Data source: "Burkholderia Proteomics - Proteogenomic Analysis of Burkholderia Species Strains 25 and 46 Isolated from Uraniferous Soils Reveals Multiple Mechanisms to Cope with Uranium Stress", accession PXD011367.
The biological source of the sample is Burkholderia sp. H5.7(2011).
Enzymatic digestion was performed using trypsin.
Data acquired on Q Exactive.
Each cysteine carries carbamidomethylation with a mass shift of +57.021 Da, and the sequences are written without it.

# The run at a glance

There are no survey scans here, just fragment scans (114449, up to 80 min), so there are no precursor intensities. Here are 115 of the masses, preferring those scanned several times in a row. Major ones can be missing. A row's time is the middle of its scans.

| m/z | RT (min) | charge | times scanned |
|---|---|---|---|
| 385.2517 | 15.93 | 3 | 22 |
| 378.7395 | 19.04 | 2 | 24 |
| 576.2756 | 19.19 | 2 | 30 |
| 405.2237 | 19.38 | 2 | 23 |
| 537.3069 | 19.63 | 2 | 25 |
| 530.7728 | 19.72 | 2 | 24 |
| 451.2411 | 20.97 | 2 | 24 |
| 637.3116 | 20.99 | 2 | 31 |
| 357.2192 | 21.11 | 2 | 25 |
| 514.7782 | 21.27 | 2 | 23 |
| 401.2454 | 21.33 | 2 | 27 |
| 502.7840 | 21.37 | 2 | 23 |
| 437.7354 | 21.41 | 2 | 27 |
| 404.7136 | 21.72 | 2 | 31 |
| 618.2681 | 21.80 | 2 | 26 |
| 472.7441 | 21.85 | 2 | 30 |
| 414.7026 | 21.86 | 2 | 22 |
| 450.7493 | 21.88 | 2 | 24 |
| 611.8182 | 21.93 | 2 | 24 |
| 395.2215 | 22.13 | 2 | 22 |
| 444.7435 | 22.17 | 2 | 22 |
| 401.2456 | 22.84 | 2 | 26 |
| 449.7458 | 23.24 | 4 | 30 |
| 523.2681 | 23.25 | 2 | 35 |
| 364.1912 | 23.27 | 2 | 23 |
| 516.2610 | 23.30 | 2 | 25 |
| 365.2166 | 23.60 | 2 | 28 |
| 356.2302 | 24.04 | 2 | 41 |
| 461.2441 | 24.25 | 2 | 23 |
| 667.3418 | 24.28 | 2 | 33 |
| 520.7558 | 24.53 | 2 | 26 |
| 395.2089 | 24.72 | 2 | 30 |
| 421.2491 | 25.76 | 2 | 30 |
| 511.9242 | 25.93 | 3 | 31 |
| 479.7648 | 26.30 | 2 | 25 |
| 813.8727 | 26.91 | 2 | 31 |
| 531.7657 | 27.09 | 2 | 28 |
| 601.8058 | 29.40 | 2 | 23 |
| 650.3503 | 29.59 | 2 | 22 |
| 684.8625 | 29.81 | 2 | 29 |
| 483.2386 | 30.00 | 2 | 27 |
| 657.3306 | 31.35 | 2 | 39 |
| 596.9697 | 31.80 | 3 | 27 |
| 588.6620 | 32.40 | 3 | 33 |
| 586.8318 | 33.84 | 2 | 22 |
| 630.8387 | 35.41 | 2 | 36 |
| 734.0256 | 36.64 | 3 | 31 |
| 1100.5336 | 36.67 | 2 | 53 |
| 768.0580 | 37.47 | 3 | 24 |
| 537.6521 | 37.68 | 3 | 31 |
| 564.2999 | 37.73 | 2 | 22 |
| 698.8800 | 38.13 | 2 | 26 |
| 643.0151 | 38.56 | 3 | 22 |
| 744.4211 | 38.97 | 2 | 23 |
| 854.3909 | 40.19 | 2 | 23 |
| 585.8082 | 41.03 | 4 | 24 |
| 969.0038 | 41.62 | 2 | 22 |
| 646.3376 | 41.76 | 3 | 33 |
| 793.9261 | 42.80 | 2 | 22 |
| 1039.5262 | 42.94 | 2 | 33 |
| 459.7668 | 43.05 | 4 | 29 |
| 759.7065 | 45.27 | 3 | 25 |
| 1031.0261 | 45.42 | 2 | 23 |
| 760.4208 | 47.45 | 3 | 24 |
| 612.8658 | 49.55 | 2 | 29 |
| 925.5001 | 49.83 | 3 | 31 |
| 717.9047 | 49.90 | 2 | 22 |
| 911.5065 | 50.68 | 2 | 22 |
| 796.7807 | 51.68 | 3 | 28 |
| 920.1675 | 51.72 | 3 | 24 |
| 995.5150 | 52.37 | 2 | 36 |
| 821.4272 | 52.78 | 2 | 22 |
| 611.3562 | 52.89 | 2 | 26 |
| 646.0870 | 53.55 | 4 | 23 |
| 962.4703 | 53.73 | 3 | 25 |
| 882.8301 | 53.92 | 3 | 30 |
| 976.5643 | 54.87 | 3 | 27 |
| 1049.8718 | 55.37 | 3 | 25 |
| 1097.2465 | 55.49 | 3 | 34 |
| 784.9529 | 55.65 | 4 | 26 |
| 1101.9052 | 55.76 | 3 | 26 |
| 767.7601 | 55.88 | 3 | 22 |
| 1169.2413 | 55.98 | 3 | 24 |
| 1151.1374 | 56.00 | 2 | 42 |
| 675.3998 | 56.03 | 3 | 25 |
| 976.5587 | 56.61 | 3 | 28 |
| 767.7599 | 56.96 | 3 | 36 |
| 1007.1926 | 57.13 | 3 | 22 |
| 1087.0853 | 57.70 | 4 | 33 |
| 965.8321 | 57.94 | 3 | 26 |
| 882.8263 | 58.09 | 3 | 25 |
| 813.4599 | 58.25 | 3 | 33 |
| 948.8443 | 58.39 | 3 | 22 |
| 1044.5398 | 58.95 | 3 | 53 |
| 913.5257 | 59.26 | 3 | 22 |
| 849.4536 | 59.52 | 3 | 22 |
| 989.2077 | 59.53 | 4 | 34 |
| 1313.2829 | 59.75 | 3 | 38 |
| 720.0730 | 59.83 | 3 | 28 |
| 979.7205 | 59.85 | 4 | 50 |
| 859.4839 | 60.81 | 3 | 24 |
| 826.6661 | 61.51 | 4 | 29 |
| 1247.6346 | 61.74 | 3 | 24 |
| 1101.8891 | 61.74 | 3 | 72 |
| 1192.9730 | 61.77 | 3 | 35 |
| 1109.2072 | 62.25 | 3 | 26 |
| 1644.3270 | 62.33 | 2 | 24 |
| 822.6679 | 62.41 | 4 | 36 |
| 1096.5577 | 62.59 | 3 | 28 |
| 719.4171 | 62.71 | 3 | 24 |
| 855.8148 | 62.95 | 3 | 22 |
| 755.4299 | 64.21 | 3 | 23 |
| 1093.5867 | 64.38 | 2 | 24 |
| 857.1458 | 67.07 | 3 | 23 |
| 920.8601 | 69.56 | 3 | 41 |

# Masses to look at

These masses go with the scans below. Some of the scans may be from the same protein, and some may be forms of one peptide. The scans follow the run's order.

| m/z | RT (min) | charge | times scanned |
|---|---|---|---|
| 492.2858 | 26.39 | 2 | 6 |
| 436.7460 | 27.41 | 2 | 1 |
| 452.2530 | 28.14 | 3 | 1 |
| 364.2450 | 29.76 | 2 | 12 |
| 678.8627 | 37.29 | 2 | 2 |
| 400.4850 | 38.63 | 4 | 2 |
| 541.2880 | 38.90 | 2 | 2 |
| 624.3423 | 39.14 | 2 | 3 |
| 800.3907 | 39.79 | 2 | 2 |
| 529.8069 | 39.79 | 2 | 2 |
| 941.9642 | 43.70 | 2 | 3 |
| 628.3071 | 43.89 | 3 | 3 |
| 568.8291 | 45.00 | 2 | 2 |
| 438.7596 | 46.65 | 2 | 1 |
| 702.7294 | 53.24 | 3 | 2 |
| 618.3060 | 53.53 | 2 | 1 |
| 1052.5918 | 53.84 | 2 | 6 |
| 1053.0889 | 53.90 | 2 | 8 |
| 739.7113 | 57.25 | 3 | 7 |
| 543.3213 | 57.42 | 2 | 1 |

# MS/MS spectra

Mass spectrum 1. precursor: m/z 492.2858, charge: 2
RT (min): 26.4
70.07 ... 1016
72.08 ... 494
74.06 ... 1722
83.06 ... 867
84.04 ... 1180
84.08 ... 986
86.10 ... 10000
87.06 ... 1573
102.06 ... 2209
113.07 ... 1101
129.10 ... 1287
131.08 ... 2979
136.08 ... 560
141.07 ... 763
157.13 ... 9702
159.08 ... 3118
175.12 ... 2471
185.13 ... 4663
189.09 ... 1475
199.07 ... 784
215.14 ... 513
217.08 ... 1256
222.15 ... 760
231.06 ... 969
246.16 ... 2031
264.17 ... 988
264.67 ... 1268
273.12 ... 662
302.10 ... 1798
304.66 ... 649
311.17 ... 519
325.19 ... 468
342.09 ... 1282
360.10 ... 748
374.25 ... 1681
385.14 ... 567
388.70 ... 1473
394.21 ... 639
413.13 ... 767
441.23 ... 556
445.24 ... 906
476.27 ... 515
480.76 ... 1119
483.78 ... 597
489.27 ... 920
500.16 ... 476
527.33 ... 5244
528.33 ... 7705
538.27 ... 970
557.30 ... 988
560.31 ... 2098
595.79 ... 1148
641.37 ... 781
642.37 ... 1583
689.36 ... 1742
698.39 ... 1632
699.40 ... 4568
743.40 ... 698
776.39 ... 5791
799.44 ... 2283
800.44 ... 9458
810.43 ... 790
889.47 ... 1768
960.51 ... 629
Peaks accounted for:
ion	m/z
y1 +R	175.12
y2 +A	246.16
y5 +PAI	527.33
y5++	264.17
y6 +N	641.37
y7 +G	698.39
y8 +T	799.44
b2 +AL	185.13
b4-H2O	325.19
a2	157.13
TGN internal	273.12
immonium P	70.07
immonium T	74.06
immonium L/I	86.10
immonium N	87.06
Peptide: ALTGNPAIAR (0.99)
Probably mixed in: ASEDDALSEADKAR/3 at m/z 493.23, with b2 159.08, y3 374.25, y4 489.27, y5 560.31, y6 689.36, y7 776.39, y8 889.47, y9 960.51

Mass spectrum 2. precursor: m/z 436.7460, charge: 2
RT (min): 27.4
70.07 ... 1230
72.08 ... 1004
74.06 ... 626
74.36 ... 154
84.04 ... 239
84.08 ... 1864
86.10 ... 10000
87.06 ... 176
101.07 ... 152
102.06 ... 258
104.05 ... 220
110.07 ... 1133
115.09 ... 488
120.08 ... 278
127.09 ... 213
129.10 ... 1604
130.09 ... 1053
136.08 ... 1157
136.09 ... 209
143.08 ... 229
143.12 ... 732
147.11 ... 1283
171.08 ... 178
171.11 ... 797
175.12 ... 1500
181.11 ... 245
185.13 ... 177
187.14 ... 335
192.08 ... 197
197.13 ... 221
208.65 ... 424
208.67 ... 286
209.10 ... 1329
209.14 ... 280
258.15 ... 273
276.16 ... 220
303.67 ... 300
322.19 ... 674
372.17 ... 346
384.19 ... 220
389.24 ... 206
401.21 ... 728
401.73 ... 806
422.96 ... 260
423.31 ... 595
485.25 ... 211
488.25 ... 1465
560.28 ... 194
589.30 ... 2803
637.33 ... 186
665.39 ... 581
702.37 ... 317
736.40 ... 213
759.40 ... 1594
Peaks accounted for:
ion	m/z
y1 +R	175.12
y3 +PE	401.21
y4 +S	488.25
y5 +T	589.30
y6 +L	702.37
y7 +G	759.40
b2 +LG	171.11
y3-NH3	384.19
a2	143.12
immonium P	70.07
immonium T	74.06
immonium E-H2O	84.04
immonium L/I	86.10
immonium E	102.06
Peptide: LGLTSPER (0.99)

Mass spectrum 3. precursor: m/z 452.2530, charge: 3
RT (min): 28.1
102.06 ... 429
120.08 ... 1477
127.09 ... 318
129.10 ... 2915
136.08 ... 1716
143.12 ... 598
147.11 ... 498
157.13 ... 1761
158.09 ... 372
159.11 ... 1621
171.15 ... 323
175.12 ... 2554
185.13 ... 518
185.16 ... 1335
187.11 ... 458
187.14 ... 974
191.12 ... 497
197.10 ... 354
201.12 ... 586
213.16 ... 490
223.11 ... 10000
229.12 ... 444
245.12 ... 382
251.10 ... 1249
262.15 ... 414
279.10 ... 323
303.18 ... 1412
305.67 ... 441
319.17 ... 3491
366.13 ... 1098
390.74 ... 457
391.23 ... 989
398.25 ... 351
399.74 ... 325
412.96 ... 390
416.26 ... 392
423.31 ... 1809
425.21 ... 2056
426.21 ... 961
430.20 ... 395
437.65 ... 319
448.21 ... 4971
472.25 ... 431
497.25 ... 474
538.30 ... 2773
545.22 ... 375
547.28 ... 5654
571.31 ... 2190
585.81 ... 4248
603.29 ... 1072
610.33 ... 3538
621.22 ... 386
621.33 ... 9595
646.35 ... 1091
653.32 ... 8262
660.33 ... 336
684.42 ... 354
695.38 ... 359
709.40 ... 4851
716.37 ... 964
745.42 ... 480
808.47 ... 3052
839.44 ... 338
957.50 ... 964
Peaks accounted for: -
Peptide: no peptide assigned

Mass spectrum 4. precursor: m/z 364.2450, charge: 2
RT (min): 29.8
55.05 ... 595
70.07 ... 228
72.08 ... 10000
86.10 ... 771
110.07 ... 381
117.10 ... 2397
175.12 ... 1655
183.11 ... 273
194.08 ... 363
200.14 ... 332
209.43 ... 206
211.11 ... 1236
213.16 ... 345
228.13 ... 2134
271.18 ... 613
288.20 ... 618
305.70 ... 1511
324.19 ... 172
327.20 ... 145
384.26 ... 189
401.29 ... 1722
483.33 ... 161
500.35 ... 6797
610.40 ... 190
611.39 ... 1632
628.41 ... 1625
Peaks accounted for:
ion	m/z
y1 +R	175.12
y2 +L	288.20
y3 +L	401.29
y4 +V	500.35
b3 +GAV	228.13
b4 +V	327.20
y2-NH3	271.18
y3-NH3	384.26
y4-NH3	483.33
a3	200.14
VL internal	213.16
immonium V	72.08
immonium L/I	86.10
Peptide: GAVVLLR (0.80); VGGLLLR (0.15)
Another sequence also explains some of the peaks.

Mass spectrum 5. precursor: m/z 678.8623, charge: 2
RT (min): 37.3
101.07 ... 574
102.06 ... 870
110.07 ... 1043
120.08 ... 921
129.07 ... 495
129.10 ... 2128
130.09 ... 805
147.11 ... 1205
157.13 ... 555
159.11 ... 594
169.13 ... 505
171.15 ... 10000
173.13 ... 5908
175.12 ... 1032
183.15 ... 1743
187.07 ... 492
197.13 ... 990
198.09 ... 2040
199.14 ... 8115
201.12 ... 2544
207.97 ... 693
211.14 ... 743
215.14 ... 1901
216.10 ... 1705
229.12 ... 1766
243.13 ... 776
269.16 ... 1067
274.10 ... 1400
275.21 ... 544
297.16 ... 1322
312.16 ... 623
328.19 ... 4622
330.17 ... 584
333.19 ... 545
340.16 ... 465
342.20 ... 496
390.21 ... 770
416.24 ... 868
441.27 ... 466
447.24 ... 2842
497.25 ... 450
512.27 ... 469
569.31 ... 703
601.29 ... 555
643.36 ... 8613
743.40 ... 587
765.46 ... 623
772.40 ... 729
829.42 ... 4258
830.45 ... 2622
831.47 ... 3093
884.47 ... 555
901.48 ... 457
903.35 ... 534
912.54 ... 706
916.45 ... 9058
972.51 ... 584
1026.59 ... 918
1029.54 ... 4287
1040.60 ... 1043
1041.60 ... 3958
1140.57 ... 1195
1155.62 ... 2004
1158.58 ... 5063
Peaks accounted for:
ion	m/z
y1 +K	147.11
y2 +W	333.19
y3 +G	390.21
y4 +G	447.24
y6 +PV	643.36
y7 +E	772.40
y8 +G	829.42
y9 +S	916.45
y10 +L	1029.54
y11 +E	1158.58
b2 +VV	199.14
b3 +E	328.19
b4 +L	441.27
y1-H2O	129.10
y1-NH3	130.09
y11-H2O	1140.57
a2	171.15
PV-CO internal	169.13
LS-CO internal	173.13
GE internal	187.07
PV internal	197.13
LS internal	201.12
EL-CO internal	215.14
VE internal	229.12
EL internal	243.13
SGE internal	274.10
ELS-H2O internal	312.16
ELS internal	330.17
VEL internal	342.20
PVGGW internal	497.25
immonium E	102.06
Peptide: VVELSGEPVGGWK (0.99)

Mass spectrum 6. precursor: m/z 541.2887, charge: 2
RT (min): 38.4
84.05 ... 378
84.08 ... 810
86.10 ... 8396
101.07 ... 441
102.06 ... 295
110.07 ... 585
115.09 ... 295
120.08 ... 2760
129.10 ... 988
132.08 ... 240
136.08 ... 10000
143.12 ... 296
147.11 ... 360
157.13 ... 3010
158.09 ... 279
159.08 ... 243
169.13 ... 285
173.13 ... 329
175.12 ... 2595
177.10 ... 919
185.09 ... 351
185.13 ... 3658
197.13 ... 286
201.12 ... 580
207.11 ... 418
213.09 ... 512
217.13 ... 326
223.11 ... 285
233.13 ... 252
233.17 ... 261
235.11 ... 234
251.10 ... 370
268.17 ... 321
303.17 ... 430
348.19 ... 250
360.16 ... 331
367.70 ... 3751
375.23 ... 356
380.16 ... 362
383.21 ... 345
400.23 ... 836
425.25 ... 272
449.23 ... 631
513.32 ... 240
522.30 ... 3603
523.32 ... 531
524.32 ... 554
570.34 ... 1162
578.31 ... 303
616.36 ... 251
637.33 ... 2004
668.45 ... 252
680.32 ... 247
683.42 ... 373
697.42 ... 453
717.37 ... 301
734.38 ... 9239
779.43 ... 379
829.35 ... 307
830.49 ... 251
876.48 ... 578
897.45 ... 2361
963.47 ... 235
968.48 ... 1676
Peaks accounted for:
ion	m/z
y1 +R	175.12
y3 +TV	375.23
y4 +F	522.30
y5 +D	637.33
y6 +P	734.38
y6++	367.70
y7 +Y	897.45
y7++	449.23
y8 +A	968.48
b2 +IA	185.13
b3 +Y	348.19
y1-NH3	158.09
a2	157.13
TV-CO internal	173.13
PD-CO internal	185.09
TV internal	201.12
AY-CO internal	207.11
PD internal	213.09
AY internal	235.11
PDF internal	360.16
immonium L/I	86.10
immonium F	120.08
immonium Y	136.08
Peptide: IAYPDFTVR (0.99)

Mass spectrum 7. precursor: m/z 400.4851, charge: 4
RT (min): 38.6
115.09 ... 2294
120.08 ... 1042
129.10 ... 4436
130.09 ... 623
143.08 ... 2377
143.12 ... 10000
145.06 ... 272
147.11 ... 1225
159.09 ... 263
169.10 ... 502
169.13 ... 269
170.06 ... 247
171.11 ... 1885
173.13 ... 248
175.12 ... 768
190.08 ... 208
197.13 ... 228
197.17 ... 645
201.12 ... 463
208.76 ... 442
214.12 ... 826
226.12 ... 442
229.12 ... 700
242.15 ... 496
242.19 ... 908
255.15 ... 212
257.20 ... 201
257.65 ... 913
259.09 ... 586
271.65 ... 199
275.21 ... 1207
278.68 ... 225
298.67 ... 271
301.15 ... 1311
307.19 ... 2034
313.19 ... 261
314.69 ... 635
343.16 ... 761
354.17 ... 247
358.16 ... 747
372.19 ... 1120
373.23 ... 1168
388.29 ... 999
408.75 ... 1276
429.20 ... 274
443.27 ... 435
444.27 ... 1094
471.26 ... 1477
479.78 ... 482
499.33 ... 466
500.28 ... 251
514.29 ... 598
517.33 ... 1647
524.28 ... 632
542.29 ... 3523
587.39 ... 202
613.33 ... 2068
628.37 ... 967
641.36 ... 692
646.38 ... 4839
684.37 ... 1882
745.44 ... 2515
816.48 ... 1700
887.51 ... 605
Peaks accounted for: -
Peptide: unassigned

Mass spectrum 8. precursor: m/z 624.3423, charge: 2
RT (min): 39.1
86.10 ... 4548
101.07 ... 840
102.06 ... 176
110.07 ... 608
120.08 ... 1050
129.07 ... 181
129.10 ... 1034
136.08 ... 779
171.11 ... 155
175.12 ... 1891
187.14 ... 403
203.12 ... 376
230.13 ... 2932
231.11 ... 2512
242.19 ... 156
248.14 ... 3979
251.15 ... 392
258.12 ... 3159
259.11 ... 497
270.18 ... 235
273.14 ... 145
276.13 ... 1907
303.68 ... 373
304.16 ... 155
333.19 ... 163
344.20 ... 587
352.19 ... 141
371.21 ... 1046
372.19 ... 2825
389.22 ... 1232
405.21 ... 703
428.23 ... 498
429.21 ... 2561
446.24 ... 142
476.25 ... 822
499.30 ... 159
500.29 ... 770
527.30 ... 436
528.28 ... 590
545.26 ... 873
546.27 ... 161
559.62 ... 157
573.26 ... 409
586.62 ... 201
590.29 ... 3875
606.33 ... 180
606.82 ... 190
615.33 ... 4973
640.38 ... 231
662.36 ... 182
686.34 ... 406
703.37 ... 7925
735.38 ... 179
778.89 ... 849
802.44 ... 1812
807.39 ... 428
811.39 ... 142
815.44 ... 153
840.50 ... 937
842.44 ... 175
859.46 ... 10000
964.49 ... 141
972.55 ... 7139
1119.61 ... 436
Peaks accounted for:
ion	m/z
y1 +R	175.12
y2 +E	304.16
y3 +T	405.21
y4 +A	476.25
y5 +N	590.29
y6 +I	703.37
y6++	352.19
y7 +V	802.44
y8 +G	859.46
y9 +L	972.55
y10 +F	1119.61
b2 +QF	276.13
b3 +L	389.22
b4 +G	446.24
y5-NH3	573.26
y6-NH3	686.34
y8-NH3	842.44
b2-H2O	258.12
b2-NH3	259.11
b3-H2O	371.21
b3-NH3	372.19
b4-H2O	428.23
b4-NH3	429.21
b5-H2O	527.30
b5-NH3	528.28
b6-H2O	640.38
a1	101.07
a2	248.14
precursor-H2O++	615.33
LG internal	171.11
LGV internal	270.18
immonium L/I	86.10
immonium E	102.06
immonium F	120.08
Peptide: QFLGVINATER (0.99)

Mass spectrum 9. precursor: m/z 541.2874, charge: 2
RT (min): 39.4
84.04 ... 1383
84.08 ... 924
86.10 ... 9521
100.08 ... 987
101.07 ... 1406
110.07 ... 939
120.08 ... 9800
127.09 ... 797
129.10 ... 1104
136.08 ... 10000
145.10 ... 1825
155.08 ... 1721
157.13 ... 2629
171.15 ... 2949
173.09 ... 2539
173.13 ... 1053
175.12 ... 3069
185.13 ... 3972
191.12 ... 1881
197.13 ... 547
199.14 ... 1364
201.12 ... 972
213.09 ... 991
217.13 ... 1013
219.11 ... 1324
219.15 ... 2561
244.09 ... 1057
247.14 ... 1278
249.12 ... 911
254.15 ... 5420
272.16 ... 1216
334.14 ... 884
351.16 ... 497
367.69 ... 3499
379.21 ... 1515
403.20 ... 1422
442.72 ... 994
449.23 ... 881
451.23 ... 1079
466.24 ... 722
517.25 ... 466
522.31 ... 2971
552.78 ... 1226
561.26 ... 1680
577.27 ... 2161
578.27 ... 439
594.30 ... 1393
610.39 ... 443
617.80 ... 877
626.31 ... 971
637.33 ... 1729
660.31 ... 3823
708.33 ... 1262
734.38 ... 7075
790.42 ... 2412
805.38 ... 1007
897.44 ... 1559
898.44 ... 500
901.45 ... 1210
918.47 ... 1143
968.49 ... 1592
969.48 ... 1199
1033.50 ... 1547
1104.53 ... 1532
Same precursor as scan 6. Recurring here: that scan's y1, y4, y5, y6, y6++, y7, y7++ and y8.
Peaks accounted for:
ion	m/z
y1 +R	175.12
y4 +FTV	522.31
y5 +D	637.33
y6 +P	734.38
y6++	367.69
y7 +Y	897.44
y7++	449.23
y8 +A	968.49
b2 +IA	185.13
a2	157.13
TV-CO internal	173.13
TV internal	201.12
PD internal	213.09
FT internal	249.12
immonium L/I	86.10
immonium F	120.08
immonium Y	136.08
Peptide: IAYPDFTVR (0.99)

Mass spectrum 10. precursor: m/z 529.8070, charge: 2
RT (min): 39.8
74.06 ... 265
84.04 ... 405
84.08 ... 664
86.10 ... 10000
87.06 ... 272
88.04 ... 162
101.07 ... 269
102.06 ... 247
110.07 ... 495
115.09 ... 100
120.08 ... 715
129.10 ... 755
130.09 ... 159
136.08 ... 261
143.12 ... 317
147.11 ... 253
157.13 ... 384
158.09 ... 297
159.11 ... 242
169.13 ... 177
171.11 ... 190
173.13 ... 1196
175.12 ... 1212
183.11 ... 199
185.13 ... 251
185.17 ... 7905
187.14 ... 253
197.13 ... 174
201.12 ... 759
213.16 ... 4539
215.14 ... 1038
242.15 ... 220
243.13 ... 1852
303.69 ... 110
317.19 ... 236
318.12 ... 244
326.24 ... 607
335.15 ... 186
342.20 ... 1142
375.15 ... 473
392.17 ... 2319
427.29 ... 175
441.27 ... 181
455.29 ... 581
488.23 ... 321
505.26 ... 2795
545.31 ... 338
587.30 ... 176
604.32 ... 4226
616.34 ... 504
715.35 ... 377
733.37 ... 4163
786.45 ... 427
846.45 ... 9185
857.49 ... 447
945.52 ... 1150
Peaks accounted for:
ion	m/z
y1 +R	175.12
y2 +C	335.15
y3 +G	392.17
y4 +L	505.26
y5 +V	604.32
y6 +E	733.37
y7 +L	846.45
y8 +V	945.52
b2 +IV	213.16
b3 +L	326.24
b4 +E	455.29
y1-NH3	158.09
y2-NH3	318.12
y3-NH3	375.15
y4-NH3	488.23
y5-NH3	587.30
a2	185.17
a4	427.29
LG-CO internal	143.12
LG internal	171.11
LE-CO internal	215.14
LE internal	243.13
VLE internal	342.20
VLEV internal	441.27
immonium E-H2O	84.04
immonium L/I	86.10
immonium E	102.06
Peptide: IVLEVLGCR (0.99)

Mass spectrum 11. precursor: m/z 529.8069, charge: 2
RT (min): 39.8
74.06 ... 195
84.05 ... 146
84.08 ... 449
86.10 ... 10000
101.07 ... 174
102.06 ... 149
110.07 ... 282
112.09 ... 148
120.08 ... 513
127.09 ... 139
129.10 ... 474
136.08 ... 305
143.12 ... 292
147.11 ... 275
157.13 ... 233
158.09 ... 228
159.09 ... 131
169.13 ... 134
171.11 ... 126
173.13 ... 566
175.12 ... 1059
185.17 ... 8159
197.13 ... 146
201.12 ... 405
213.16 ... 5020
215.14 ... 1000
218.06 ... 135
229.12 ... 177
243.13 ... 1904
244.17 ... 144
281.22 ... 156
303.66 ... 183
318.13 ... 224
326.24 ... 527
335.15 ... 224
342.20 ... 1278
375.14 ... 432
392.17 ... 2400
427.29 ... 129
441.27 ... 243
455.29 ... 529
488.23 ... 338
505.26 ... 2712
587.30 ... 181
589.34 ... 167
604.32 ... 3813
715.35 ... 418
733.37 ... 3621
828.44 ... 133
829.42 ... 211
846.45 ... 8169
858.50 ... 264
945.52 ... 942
Same precursor as scan 10 and at about the same time. The peaks in common include scan 10's y1, y2, y3, y4, y5, y6, y7 and y8.
Peaks accounted for:
ion	m/z
y1 +R	175.12
y2 +C	335.15
y3 +G	392.17
y4 +L	505.26
y5 +V	604.32
y6 +E	733.37
y7 +L	846.45
y8 +V	945.52
b2 +IV	213.16
b3 +L	326.24
b4 +E	455.29
y1-NH3	158.09
y2-NH3	318.13
y3-NH3	375.14
y4-NH3	488.23
y5-NH3	587.30
y6-H2O	715.35
y7-H2O	828.44
y7-NH3	829.42
a2	185.17
a4	427.29
LG-CO internal	143.12
LG internal	171.11
EV-CO internal	201.12
LE-CO internal	215.14
GC internal	218.06
EV internal	229.12
LE internal	243.13
VLE internal	342.20
VLEV internal	441.27
immonium E-H2O	84.05
immonium L/I	86.10
immonium E	102.06
immonium R-NH3	112.09
Peptide: IVLEVLGCR (0.99)

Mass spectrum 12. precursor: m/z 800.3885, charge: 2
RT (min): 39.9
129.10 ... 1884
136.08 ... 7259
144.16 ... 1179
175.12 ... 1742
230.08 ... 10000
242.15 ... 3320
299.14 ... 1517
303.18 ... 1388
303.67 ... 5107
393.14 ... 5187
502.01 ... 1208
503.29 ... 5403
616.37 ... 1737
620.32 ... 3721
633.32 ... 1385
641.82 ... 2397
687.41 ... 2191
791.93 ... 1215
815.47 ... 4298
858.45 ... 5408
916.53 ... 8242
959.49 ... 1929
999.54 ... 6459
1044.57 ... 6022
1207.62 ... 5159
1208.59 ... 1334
Peaks accounted for:
ion	m/z
y1 +R	175.12
y3 +AG	303.18
y5 +SI	503.29
y6 +L	616.37
y7 +A	687.41
y8 +Q	815.47
y9 +T	916.53
y10 +Q	1044.57
y11 +Y	1207.62
b2 +DN	230.08
b3 +Y	393.14
IAG internal	242.15
immonium Y	136.08
Peptide: DNYYQTQALSIAGR (0.99)

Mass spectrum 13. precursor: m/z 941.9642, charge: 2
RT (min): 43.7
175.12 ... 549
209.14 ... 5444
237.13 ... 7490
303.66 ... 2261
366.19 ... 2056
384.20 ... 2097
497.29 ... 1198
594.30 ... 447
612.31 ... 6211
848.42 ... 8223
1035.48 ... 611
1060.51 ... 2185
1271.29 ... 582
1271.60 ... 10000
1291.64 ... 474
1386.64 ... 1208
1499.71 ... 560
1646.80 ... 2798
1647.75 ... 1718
Peaks accounted for:
ion	m/z
y1 +R	175.12
y8	848.42
y10 +PD	1060.51
y12 +PN	1271.60
y13 +D	1386.64
y14 +L	1499.71
y15 +F	1646.80
b2 +HV	237.13
b3 +F	384.20
b4 +L	497.29
b5 +D	612.31
b9	1035.48
b3-H2O	366.19
b5-H2O	594.30
a2	209.14
Peptide: HVFLDPNPDPAASFAER (0.90)

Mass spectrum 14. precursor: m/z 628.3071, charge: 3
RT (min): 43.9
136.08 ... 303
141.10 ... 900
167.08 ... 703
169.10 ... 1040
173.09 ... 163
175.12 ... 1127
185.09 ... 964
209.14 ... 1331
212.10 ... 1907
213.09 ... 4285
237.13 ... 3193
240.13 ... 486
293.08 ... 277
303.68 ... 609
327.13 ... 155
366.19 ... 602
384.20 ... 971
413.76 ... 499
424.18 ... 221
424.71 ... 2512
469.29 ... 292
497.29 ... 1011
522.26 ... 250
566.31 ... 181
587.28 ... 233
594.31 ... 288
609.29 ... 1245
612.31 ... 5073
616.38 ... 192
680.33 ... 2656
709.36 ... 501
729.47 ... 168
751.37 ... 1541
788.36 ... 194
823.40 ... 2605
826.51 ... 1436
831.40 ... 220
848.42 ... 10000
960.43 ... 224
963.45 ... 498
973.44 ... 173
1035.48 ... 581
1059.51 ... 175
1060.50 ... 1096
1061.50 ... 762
The same neutral mass as scan 13, at another charge and at about the same time. Shared peaks include that scan's b2, b3, b4, b5, b9, y1, y8 and y10.
Peaks accounted for:
ion	m/z
y1 +R	175.12
y4 +FAE	522.26
y5 +S	609.29
y6 +A	680.33
y7 +A	751.37
y8 +P	848.42
y8++	424.71
y9 +D	963.45
y10 +P	1060.50
b2 +HV	237.13
b3 +F	384.20
b4 +L	497.29
b5 +D	612.31
b6 +P	709.36
b7 +N	823.40
b9 +PD	1035.48
y8-NH3	831.40
b3-H2O	366.19
b5-H2O	594.31
a2	209.14
PA-CO internal	141.10
PA internal	169.10
DP-CO internal	185.09
PN internal	212.10
DP internal	213.09
PAA internal	240.13
DPN internal	327.13
DPNP internal	424.18
Peptide: HVFLDPNPDPAASFAER (0.99)
Probably mixed in: KWTDAADTAVPLAELKR/3 at m/z 629.01, with y5 616.38, b7 788.36, y7 826.51, b9 960.43, b10 1059.51

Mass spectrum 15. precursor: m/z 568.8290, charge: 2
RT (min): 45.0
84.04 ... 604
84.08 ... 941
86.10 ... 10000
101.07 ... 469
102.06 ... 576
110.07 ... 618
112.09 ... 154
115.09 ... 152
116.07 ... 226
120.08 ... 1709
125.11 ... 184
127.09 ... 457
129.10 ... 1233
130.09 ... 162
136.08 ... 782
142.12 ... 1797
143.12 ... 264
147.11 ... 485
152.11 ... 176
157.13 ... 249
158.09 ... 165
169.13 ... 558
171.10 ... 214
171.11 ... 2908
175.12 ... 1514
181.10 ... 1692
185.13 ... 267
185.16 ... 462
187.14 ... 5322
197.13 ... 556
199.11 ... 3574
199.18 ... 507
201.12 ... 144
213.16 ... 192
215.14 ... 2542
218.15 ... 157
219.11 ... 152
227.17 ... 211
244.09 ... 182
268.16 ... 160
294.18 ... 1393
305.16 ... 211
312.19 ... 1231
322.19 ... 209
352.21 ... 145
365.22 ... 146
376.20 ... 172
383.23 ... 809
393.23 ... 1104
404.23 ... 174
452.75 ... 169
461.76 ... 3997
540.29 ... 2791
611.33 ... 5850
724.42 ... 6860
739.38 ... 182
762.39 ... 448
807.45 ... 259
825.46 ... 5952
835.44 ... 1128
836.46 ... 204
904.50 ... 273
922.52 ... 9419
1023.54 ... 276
Peaks accounted for:
ion	m/z
y1 +R	175.12
y2 +F	322.19
y3 +A	393.23
y4 +F	540.29
y5 +A	611.33
y6 +L	724.42
y7 +T	825.46
y8 +P	922.52
y8++	461.76
b2 +IT	215.14
b3 +P	312.19
y1-NH3	158.09
y2-NH3	305.16
y3-NH3	376.20
y7-H2O	807.45
y7-H2O++	404.23
y8-H2O	904.50
y8-H2O++	452.75
b2-H2O	197.13
b3-H2O	294.18
a2	187.14
LA-CO internal	157.13
TP-CO internal	171.11
TP-H2O internal	181.10
LA internal	185.13
TP internal	199.11
AF internal	219.11
PTLA internal	383.23
immonium L/I	86.10
immonium R-NH3	112.09
immonium F	120.08
Peptide: ITPTLAFAFR (0.99)

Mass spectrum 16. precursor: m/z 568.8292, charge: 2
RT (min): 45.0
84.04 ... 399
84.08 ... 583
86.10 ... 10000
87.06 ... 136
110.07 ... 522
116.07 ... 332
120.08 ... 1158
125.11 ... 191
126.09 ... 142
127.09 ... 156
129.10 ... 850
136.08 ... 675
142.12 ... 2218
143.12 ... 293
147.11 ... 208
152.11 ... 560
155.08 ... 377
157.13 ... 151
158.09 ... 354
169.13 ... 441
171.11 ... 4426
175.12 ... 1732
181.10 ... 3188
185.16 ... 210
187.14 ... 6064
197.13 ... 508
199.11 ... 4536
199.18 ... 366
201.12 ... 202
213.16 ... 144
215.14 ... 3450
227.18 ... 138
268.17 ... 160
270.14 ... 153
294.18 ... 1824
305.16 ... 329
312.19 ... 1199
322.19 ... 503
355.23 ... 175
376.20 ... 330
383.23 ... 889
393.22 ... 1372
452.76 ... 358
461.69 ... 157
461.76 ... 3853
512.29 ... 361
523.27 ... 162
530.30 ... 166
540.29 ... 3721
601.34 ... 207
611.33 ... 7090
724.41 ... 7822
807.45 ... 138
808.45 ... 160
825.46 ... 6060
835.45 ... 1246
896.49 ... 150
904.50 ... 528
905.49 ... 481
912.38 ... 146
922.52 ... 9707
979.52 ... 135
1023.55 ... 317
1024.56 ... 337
The same precursor as scan 15 and at about the same time. Shared peaks include that scan's y2, y3, y4, y5, y6, y7, y8 and y8++.
Peaks accounted for:
ion	m/z
y1 +R	175.12
y2 +F	322.19
y3 +A	393.22
y4 +F	540.29
y5 +A	611.33
y6 +L	724.41
y7 +T	825.46
y8 +P	922.52
y8++	461.76
y9++ +T	512.29
b2 +IT	215.14
b3 +P	312.19
y1-NH3	158.09
y2-NH3	305.16
y3-NH3	376.20
y4-NH3	523.27
y7-H2O	807.45
y8-H2O	904.50
y8-NH3	905.49
y8-H2O++	452.76
b2-H2O	197.13
b3-H2O	294.18
a2	187.14
TP-CO internal	171.11
TP-H2O internal	181.10
TP internal	199.11
PTLA internal	383.23
PTLAF internal	530.30
PTLAFA internal	601.34
immonium L/I	86.10
immonium F	120.08
Peptide: ITPTLAFAFR (0.99)

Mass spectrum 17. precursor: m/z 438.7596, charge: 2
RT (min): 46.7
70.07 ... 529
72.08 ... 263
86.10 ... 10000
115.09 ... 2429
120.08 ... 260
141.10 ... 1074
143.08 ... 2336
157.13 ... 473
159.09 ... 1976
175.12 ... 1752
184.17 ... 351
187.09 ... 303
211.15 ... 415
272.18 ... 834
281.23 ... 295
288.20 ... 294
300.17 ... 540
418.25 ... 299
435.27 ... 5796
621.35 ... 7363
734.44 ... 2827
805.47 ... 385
Peaks accounted for:
ion	m/z
y1 +R	175.12
y2 +L	288.20
y3 +F	435.27
y4 +W	621.35
y5 +L	734.44
y6 +A	805.47
b2 +AA	143.08
y3-NH3	418.25
a2	115.09
LW-CO internal	272.18
LW internal	300.17
immonium L/I	86.10
immonium F	120.08
immonium W	159.09
Peptide: AALWFLR (0.99)

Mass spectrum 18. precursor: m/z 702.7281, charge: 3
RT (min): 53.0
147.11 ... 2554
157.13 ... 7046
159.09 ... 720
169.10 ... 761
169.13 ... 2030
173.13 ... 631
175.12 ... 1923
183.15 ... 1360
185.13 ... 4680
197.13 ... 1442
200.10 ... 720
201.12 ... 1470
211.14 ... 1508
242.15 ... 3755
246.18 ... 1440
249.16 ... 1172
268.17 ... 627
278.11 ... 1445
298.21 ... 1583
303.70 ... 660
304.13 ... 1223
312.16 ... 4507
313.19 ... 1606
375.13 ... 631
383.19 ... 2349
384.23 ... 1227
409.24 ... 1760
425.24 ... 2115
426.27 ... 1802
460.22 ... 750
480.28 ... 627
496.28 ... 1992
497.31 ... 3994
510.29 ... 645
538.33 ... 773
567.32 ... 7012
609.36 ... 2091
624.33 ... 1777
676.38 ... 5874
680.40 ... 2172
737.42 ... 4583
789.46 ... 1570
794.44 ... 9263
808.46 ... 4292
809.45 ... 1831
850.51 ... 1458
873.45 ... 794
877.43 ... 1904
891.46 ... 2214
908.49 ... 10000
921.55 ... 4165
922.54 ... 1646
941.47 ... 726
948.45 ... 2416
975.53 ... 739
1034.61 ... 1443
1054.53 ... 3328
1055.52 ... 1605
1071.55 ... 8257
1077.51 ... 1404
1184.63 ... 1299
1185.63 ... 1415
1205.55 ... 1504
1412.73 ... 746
Peaks accounted for:
ion	m/z
y1 +K	147.11
y2 +V	246.18
y3 +Y	409.24
y4 +T	510.29
y5 +G	567.32
y6 +I	680.40
y7 +G	737.42
y8 +G	794.44
y9 +N	908.49
y10 +Y	1071.55
y11 +L	1184.63
y13 +DL	1412.73
b2 +AI	185.13
b3 +L	298.21
b4 +Q	426.27
b5 +A	497.31
b8 +PVD	808.46
b9 +L	921.55
y9-NH3	891.46
y10-NH3	1054.53
b5-NH3	480.28
a2	157.13
AP internal	169.10
PV-CO internal	169.13
PV internal	197.13
QA internal	200.10
LQ internal	242.15
APV internal	268.17
YN internal	278.11
PVD internal	312.16
LQA internal	313.19
PVDL internal	425.24
PVDLL internal	538.33
y11 isotope	1185.63
Peptide: AILQAPVDLLYNGGIGTYVK at M+1 (0.99)

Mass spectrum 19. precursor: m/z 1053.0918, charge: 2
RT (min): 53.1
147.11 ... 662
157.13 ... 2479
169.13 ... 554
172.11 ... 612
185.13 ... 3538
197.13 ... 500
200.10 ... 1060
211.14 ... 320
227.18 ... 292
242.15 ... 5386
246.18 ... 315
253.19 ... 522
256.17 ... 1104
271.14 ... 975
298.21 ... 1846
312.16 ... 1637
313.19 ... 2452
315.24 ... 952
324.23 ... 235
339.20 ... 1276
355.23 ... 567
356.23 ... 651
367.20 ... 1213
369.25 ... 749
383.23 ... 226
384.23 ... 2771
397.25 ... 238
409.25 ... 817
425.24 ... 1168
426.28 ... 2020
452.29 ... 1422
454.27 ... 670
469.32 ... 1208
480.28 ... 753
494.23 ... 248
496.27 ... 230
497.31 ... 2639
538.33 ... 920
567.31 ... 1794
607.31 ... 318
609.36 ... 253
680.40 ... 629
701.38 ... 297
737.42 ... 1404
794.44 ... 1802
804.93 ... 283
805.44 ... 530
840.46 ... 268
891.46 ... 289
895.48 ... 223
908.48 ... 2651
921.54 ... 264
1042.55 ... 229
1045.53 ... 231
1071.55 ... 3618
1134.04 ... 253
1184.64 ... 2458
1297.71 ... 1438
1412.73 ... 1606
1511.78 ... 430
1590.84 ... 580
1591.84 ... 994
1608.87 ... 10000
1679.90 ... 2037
Peaks accounted for:
ion	m/z
y1 +K	147.11
y2 +V	246.18
y3 +Y	409.25
y5 +GT	567.31
y6 +I	680.40
y7 +G	737.42
y8 +G	794.44
y9 +N	908.48
y10 +Y	1071.55
y11 +L	1184.64
y12 +L	1297.71
y13 +D	1412.73
y15 +PV	1608.87
y15++	804.93
y16 +A	1679.90
y16++	840.46
b2 +AI	185.13
b3 +L	298.21
b4 +Q	426.28
b5 +A	497.31
b9	921.54
y9-NH3	891.46
y15-H2O	1590.84
y15-NH3	1591.84
y17-H2O++	895.48
b5-NH3	480.28
a2	157.13
a5	469.32
PV-CO internal	169.13
QA-CO internal	172.11
PV internal	197.13
QA internal	200.10
IL internal	227.18
LQ internal	242.15
PVD internal	312.16
LQA internal	313.19
ILQ internal	355.23
PVDL internal	425.24
y15++ isotope	805.44
Peptide: AILQAPVDLLYNGGIGTYVK (0.99)

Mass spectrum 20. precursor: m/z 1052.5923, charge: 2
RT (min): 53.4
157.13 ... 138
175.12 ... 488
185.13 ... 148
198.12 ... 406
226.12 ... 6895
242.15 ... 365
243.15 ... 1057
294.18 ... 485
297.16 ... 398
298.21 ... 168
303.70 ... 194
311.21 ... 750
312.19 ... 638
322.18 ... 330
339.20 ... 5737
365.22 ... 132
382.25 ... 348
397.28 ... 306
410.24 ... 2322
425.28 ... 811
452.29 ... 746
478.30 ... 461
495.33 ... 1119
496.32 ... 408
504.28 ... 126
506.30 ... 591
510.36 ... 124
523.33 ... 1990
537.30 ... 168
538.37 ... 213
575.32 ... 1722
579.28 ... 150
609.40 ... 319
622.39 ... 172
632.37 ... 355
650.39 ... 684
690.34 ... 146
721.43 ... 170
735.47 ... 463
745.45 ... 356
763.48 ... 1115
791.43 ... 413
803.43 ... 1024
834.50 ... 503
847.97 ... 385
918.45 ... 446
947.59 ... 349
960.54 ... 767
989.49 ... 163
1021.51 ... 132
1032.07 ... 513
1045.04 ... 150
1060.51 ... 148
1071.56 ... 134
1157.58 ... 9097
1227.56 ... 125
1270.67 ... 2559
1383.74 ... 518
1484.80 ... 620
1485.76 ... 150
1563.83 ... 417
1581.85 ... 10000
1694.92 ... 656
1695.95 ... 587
Peaks accounted for:
ion	m/z
y1 +R	175.12
y4 +LSE	504.28
y5 +A	575.32
y6 +D	690.34
y7 +L	803.43
y8 +D	918.45
y14	1484.80
y15 +P	1581.85
y15++	791.43
y16 +L	1694.92
y16++	847.97
y18++ +PQ	960.54
b2 +LA	185.13
b4 +PQ	410.24
b5 +L	523.33
y15-H2O	1563.83
b5-NH3	506.30
b17-H2O	1695.95
a2	157.13
a4	382.25
a5	495.33
APQ internal	297.16
ALL internal	298.21
PQL internal	339.20
Peptide: LAPQLPALLPATDLDALSER (0.99)

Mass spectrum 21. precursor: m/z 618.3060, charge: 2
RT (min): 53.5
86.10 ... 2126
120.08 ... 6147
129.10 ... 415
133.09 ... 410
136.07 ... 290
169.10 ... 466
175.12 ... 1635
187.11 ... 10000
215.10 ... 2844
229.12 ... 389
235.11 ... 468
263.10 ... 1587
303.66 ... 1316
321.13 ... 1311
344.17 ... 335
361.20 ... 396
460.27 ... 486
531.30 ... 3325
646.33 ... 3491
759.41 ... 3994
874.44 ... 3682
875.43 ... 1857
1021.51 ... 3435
Peaks accounted for:
ion	m/z
y1 +R	175.12
y2 +W	361.20
y3 +V	460.27
y4 +A	531.30
y5 +D	646.33
y6 +L	759.41
y7 +D	874.44
y8 +F	1021.51
b2 +DV	215.10
y2-NH3	344.17
a2	187.11
DL internal	229.12
FD-CO internal	235.11
FD internal	263.10
immonium L/I	86.10
immonium F	120.08
Peptide: DVFDLDAVWR (0.99)

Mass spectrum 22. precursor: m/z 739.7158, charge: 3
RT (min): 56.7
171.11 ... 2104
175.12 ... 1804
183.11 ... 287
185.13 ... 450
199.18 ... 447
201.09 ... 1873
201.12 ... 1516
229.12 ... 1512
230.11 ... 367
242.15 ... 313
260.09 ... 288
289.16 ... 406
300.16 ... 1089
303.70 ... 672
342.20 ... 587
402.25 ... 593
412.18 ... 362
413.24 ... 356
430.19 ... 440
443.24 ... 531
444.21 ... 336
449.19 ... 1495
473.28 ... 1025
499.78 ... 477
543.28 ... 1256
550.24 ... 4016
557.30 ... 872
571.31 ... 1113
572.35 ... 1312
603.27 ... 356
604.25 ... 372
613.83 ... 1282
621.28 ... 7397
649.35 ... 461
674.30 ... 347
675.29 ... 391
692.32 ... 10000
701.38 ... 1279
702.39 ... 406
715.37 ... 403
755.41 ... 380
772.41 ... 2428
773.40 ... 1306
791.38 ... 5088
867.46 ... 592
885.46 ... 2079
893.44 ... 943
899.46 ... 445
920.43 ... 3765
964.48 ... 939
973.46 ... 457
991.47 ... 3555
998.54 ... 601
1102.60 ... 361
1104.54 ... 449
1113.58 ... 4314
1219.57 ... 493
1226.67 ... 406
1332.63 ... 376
Peaks accounted for:
ion	m/z
y1 +R	175.12
y2 +N	289.16
y3 +C	449.19
y4 +T	550.24
y5 +A	621.28
y6 +A	692.32
y7 +V	791.38
y8 +E	920.43
y9 +A	991.47
y10 +I	1104.54
y11 +D	1219.57
b2 +VA	171.11
b5 +SGD	430.19
b6 +I	543.28
b10	885.46
b11 +L	998.54
b12 +D	1113.58
b13 +I	1226.67
y5-H2O	603.27
y5-NH3	604.25
y6-H2O	674.30
y6-NH3	675.29
y9-H2O	973.46
b5-H2O	412.18
b10-H2O	867.46
IS-H2O internal	183.11
AL internal	185.13
AE internal	201.09
IS internal	201.12
DI internal	229.12
SAA internal	230.11
VAA internal	242.15
SGD internal	260.09
DIA internal	300.16
LLD internal	342.20
ALLD internal	413.24
Peptide: VASGDISAALLDIAEVAATCNR (0.99)

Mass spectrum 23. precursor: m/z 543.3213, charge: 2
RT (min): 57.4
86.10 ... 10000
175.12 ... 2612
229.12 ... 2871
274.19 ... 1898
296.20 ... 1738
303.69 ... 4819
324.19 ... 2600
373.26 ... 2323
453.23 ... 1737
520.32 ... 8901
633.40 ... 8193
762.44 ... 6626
Peaks accounted for:
ion	m/z
y1 +R	175.12
y2 +V	274.19
y3 +V	373.26
y4 +F	520.32
y5 +L	633.40
y6 +E	762.44
b3 +[Gln->pyro-Glu]-QLV	324.19
b4 +E	453.23
a3	296.20
VE internal	229.12
immonium L/I	86.10
Peptide: [Gln->pyro-Glu]-QLVELFVVR (0.99)

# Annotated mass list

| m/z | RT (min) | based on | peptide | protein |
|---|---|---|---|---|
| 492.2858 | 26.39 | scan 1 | ALTGNPAIAR | NAD-glutamate dehydrogenase (A0A119HA46) |
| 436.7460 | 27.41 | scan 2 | LGLTSPER | NAD-glutamate dehydrogenase (A0A119HA46) |
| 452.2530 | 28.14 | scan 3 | unknown | - |
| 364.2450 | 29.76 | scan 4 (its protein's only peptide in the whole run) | GAVVLLR (uncertain) | 1-phosphatidylinositol phosphodiesterase (A0AA88YY15), if the peptide is right (rests on one peptide) |
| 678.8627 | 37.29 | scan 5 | VVELSGEPVGGWK | 2-keto-4-pentenoate hydratase (A0A1B4Q0F6) |
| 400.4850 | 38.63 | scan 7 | unknown | - |
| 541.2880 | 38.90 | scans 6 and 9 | IAYPDFTVR | PelB C-terminal domain-containing protein (A0A1B4PTI1) |
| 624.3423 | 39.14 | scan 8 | QFLGVINATER | NAD-glutamate dehydrogenase (A0A119HA46) |
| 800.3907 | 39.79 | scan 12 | DNYYQTQALSIAGR | NAD-glutamate dehydrogenase (A0A119HA46) |
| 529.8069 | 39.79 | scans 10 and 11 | IVLEVLGCR | 2-keto-4-pentenoate hydratase (A0A1B4Q0F6) |
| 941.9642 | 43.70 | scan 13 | HVFLDPNPDPAASFAER | NAD-glutamate dehydrogenase (A0A119HA46) |
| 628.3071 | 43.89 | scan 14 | HVFLDPNPDPAASFAER | NAD-glutamate dehydrogenase (A0A119HA46) |
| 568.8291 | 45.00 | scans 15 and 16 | ITPTLAFAFR | PelB C-terminal domain-containing protein (A0A1B4PTI1) |
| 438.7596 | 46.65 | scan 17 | AALWFLR | NAD-glutamate dehydrogenase (A0A119HA46) |
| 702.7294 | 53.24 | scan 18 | AILQAPVDLLYNGGIGTYVK at M+1 | NAD-glutamate dehydrogenase (A0A119HA46) |
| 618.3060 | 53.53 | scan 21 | DVFDLDAVWR | NAD-glutamate dehydrogenase (A0A119HA46) |
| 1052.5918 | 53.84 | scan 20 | LAPQLPALLPATDLDALSER | NAD-glutamate dehydrogenase (A0A119HA46) |
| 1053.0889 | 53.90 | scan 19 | AILQAPVDLLYNGGIGTYVK | NAD-glutamate dehydrogenase (A0A119HA46) |
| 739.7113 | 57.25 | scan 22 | VASGDISAALLDIAEVAATCNR | NAD-glutamate dehydrogenase (A0A119HA46) |
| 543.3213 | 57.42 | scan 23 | [Gln->pyro-Glu]-QLVELFVVR | NAD-glutamate dehydrogenase (A0A119HA46) |

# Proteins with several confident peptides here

- Scans 1, 2, 8, 12, 13, 14, 17, 18, 19, 20, 21, 22 and 23: 11 peptides of NAD-glutamate dehydrogenase (WL29_36450, A0A119HA46, Burkholderia ubonensis). These scans cover residues 690-708, 746-756, 1011-1027, 1085-1104, 1212-1225, 1268-1275, 1371-1380, 1408-1414, 1440-1459 and 1476-1497 of its 1613 residues.
- Scans 5, 10 and 11: 2 peptides of 2-keto-4-pentenoate hydratase (WT26_27560, A0A1B4Q0F6, Burkholderia cepacia). These scans cover residues 47-59 and 129-137 of its 254 residues.
- Scans 6, 9, 15 and 16: 2 peptides of PelB C-terminal domain-containing protein (WT26_15155, A0A1B4PTI1, Burkholderia cepacia). These scans cover residues 1005-1014 and 1151-1159 of its 1280 residues.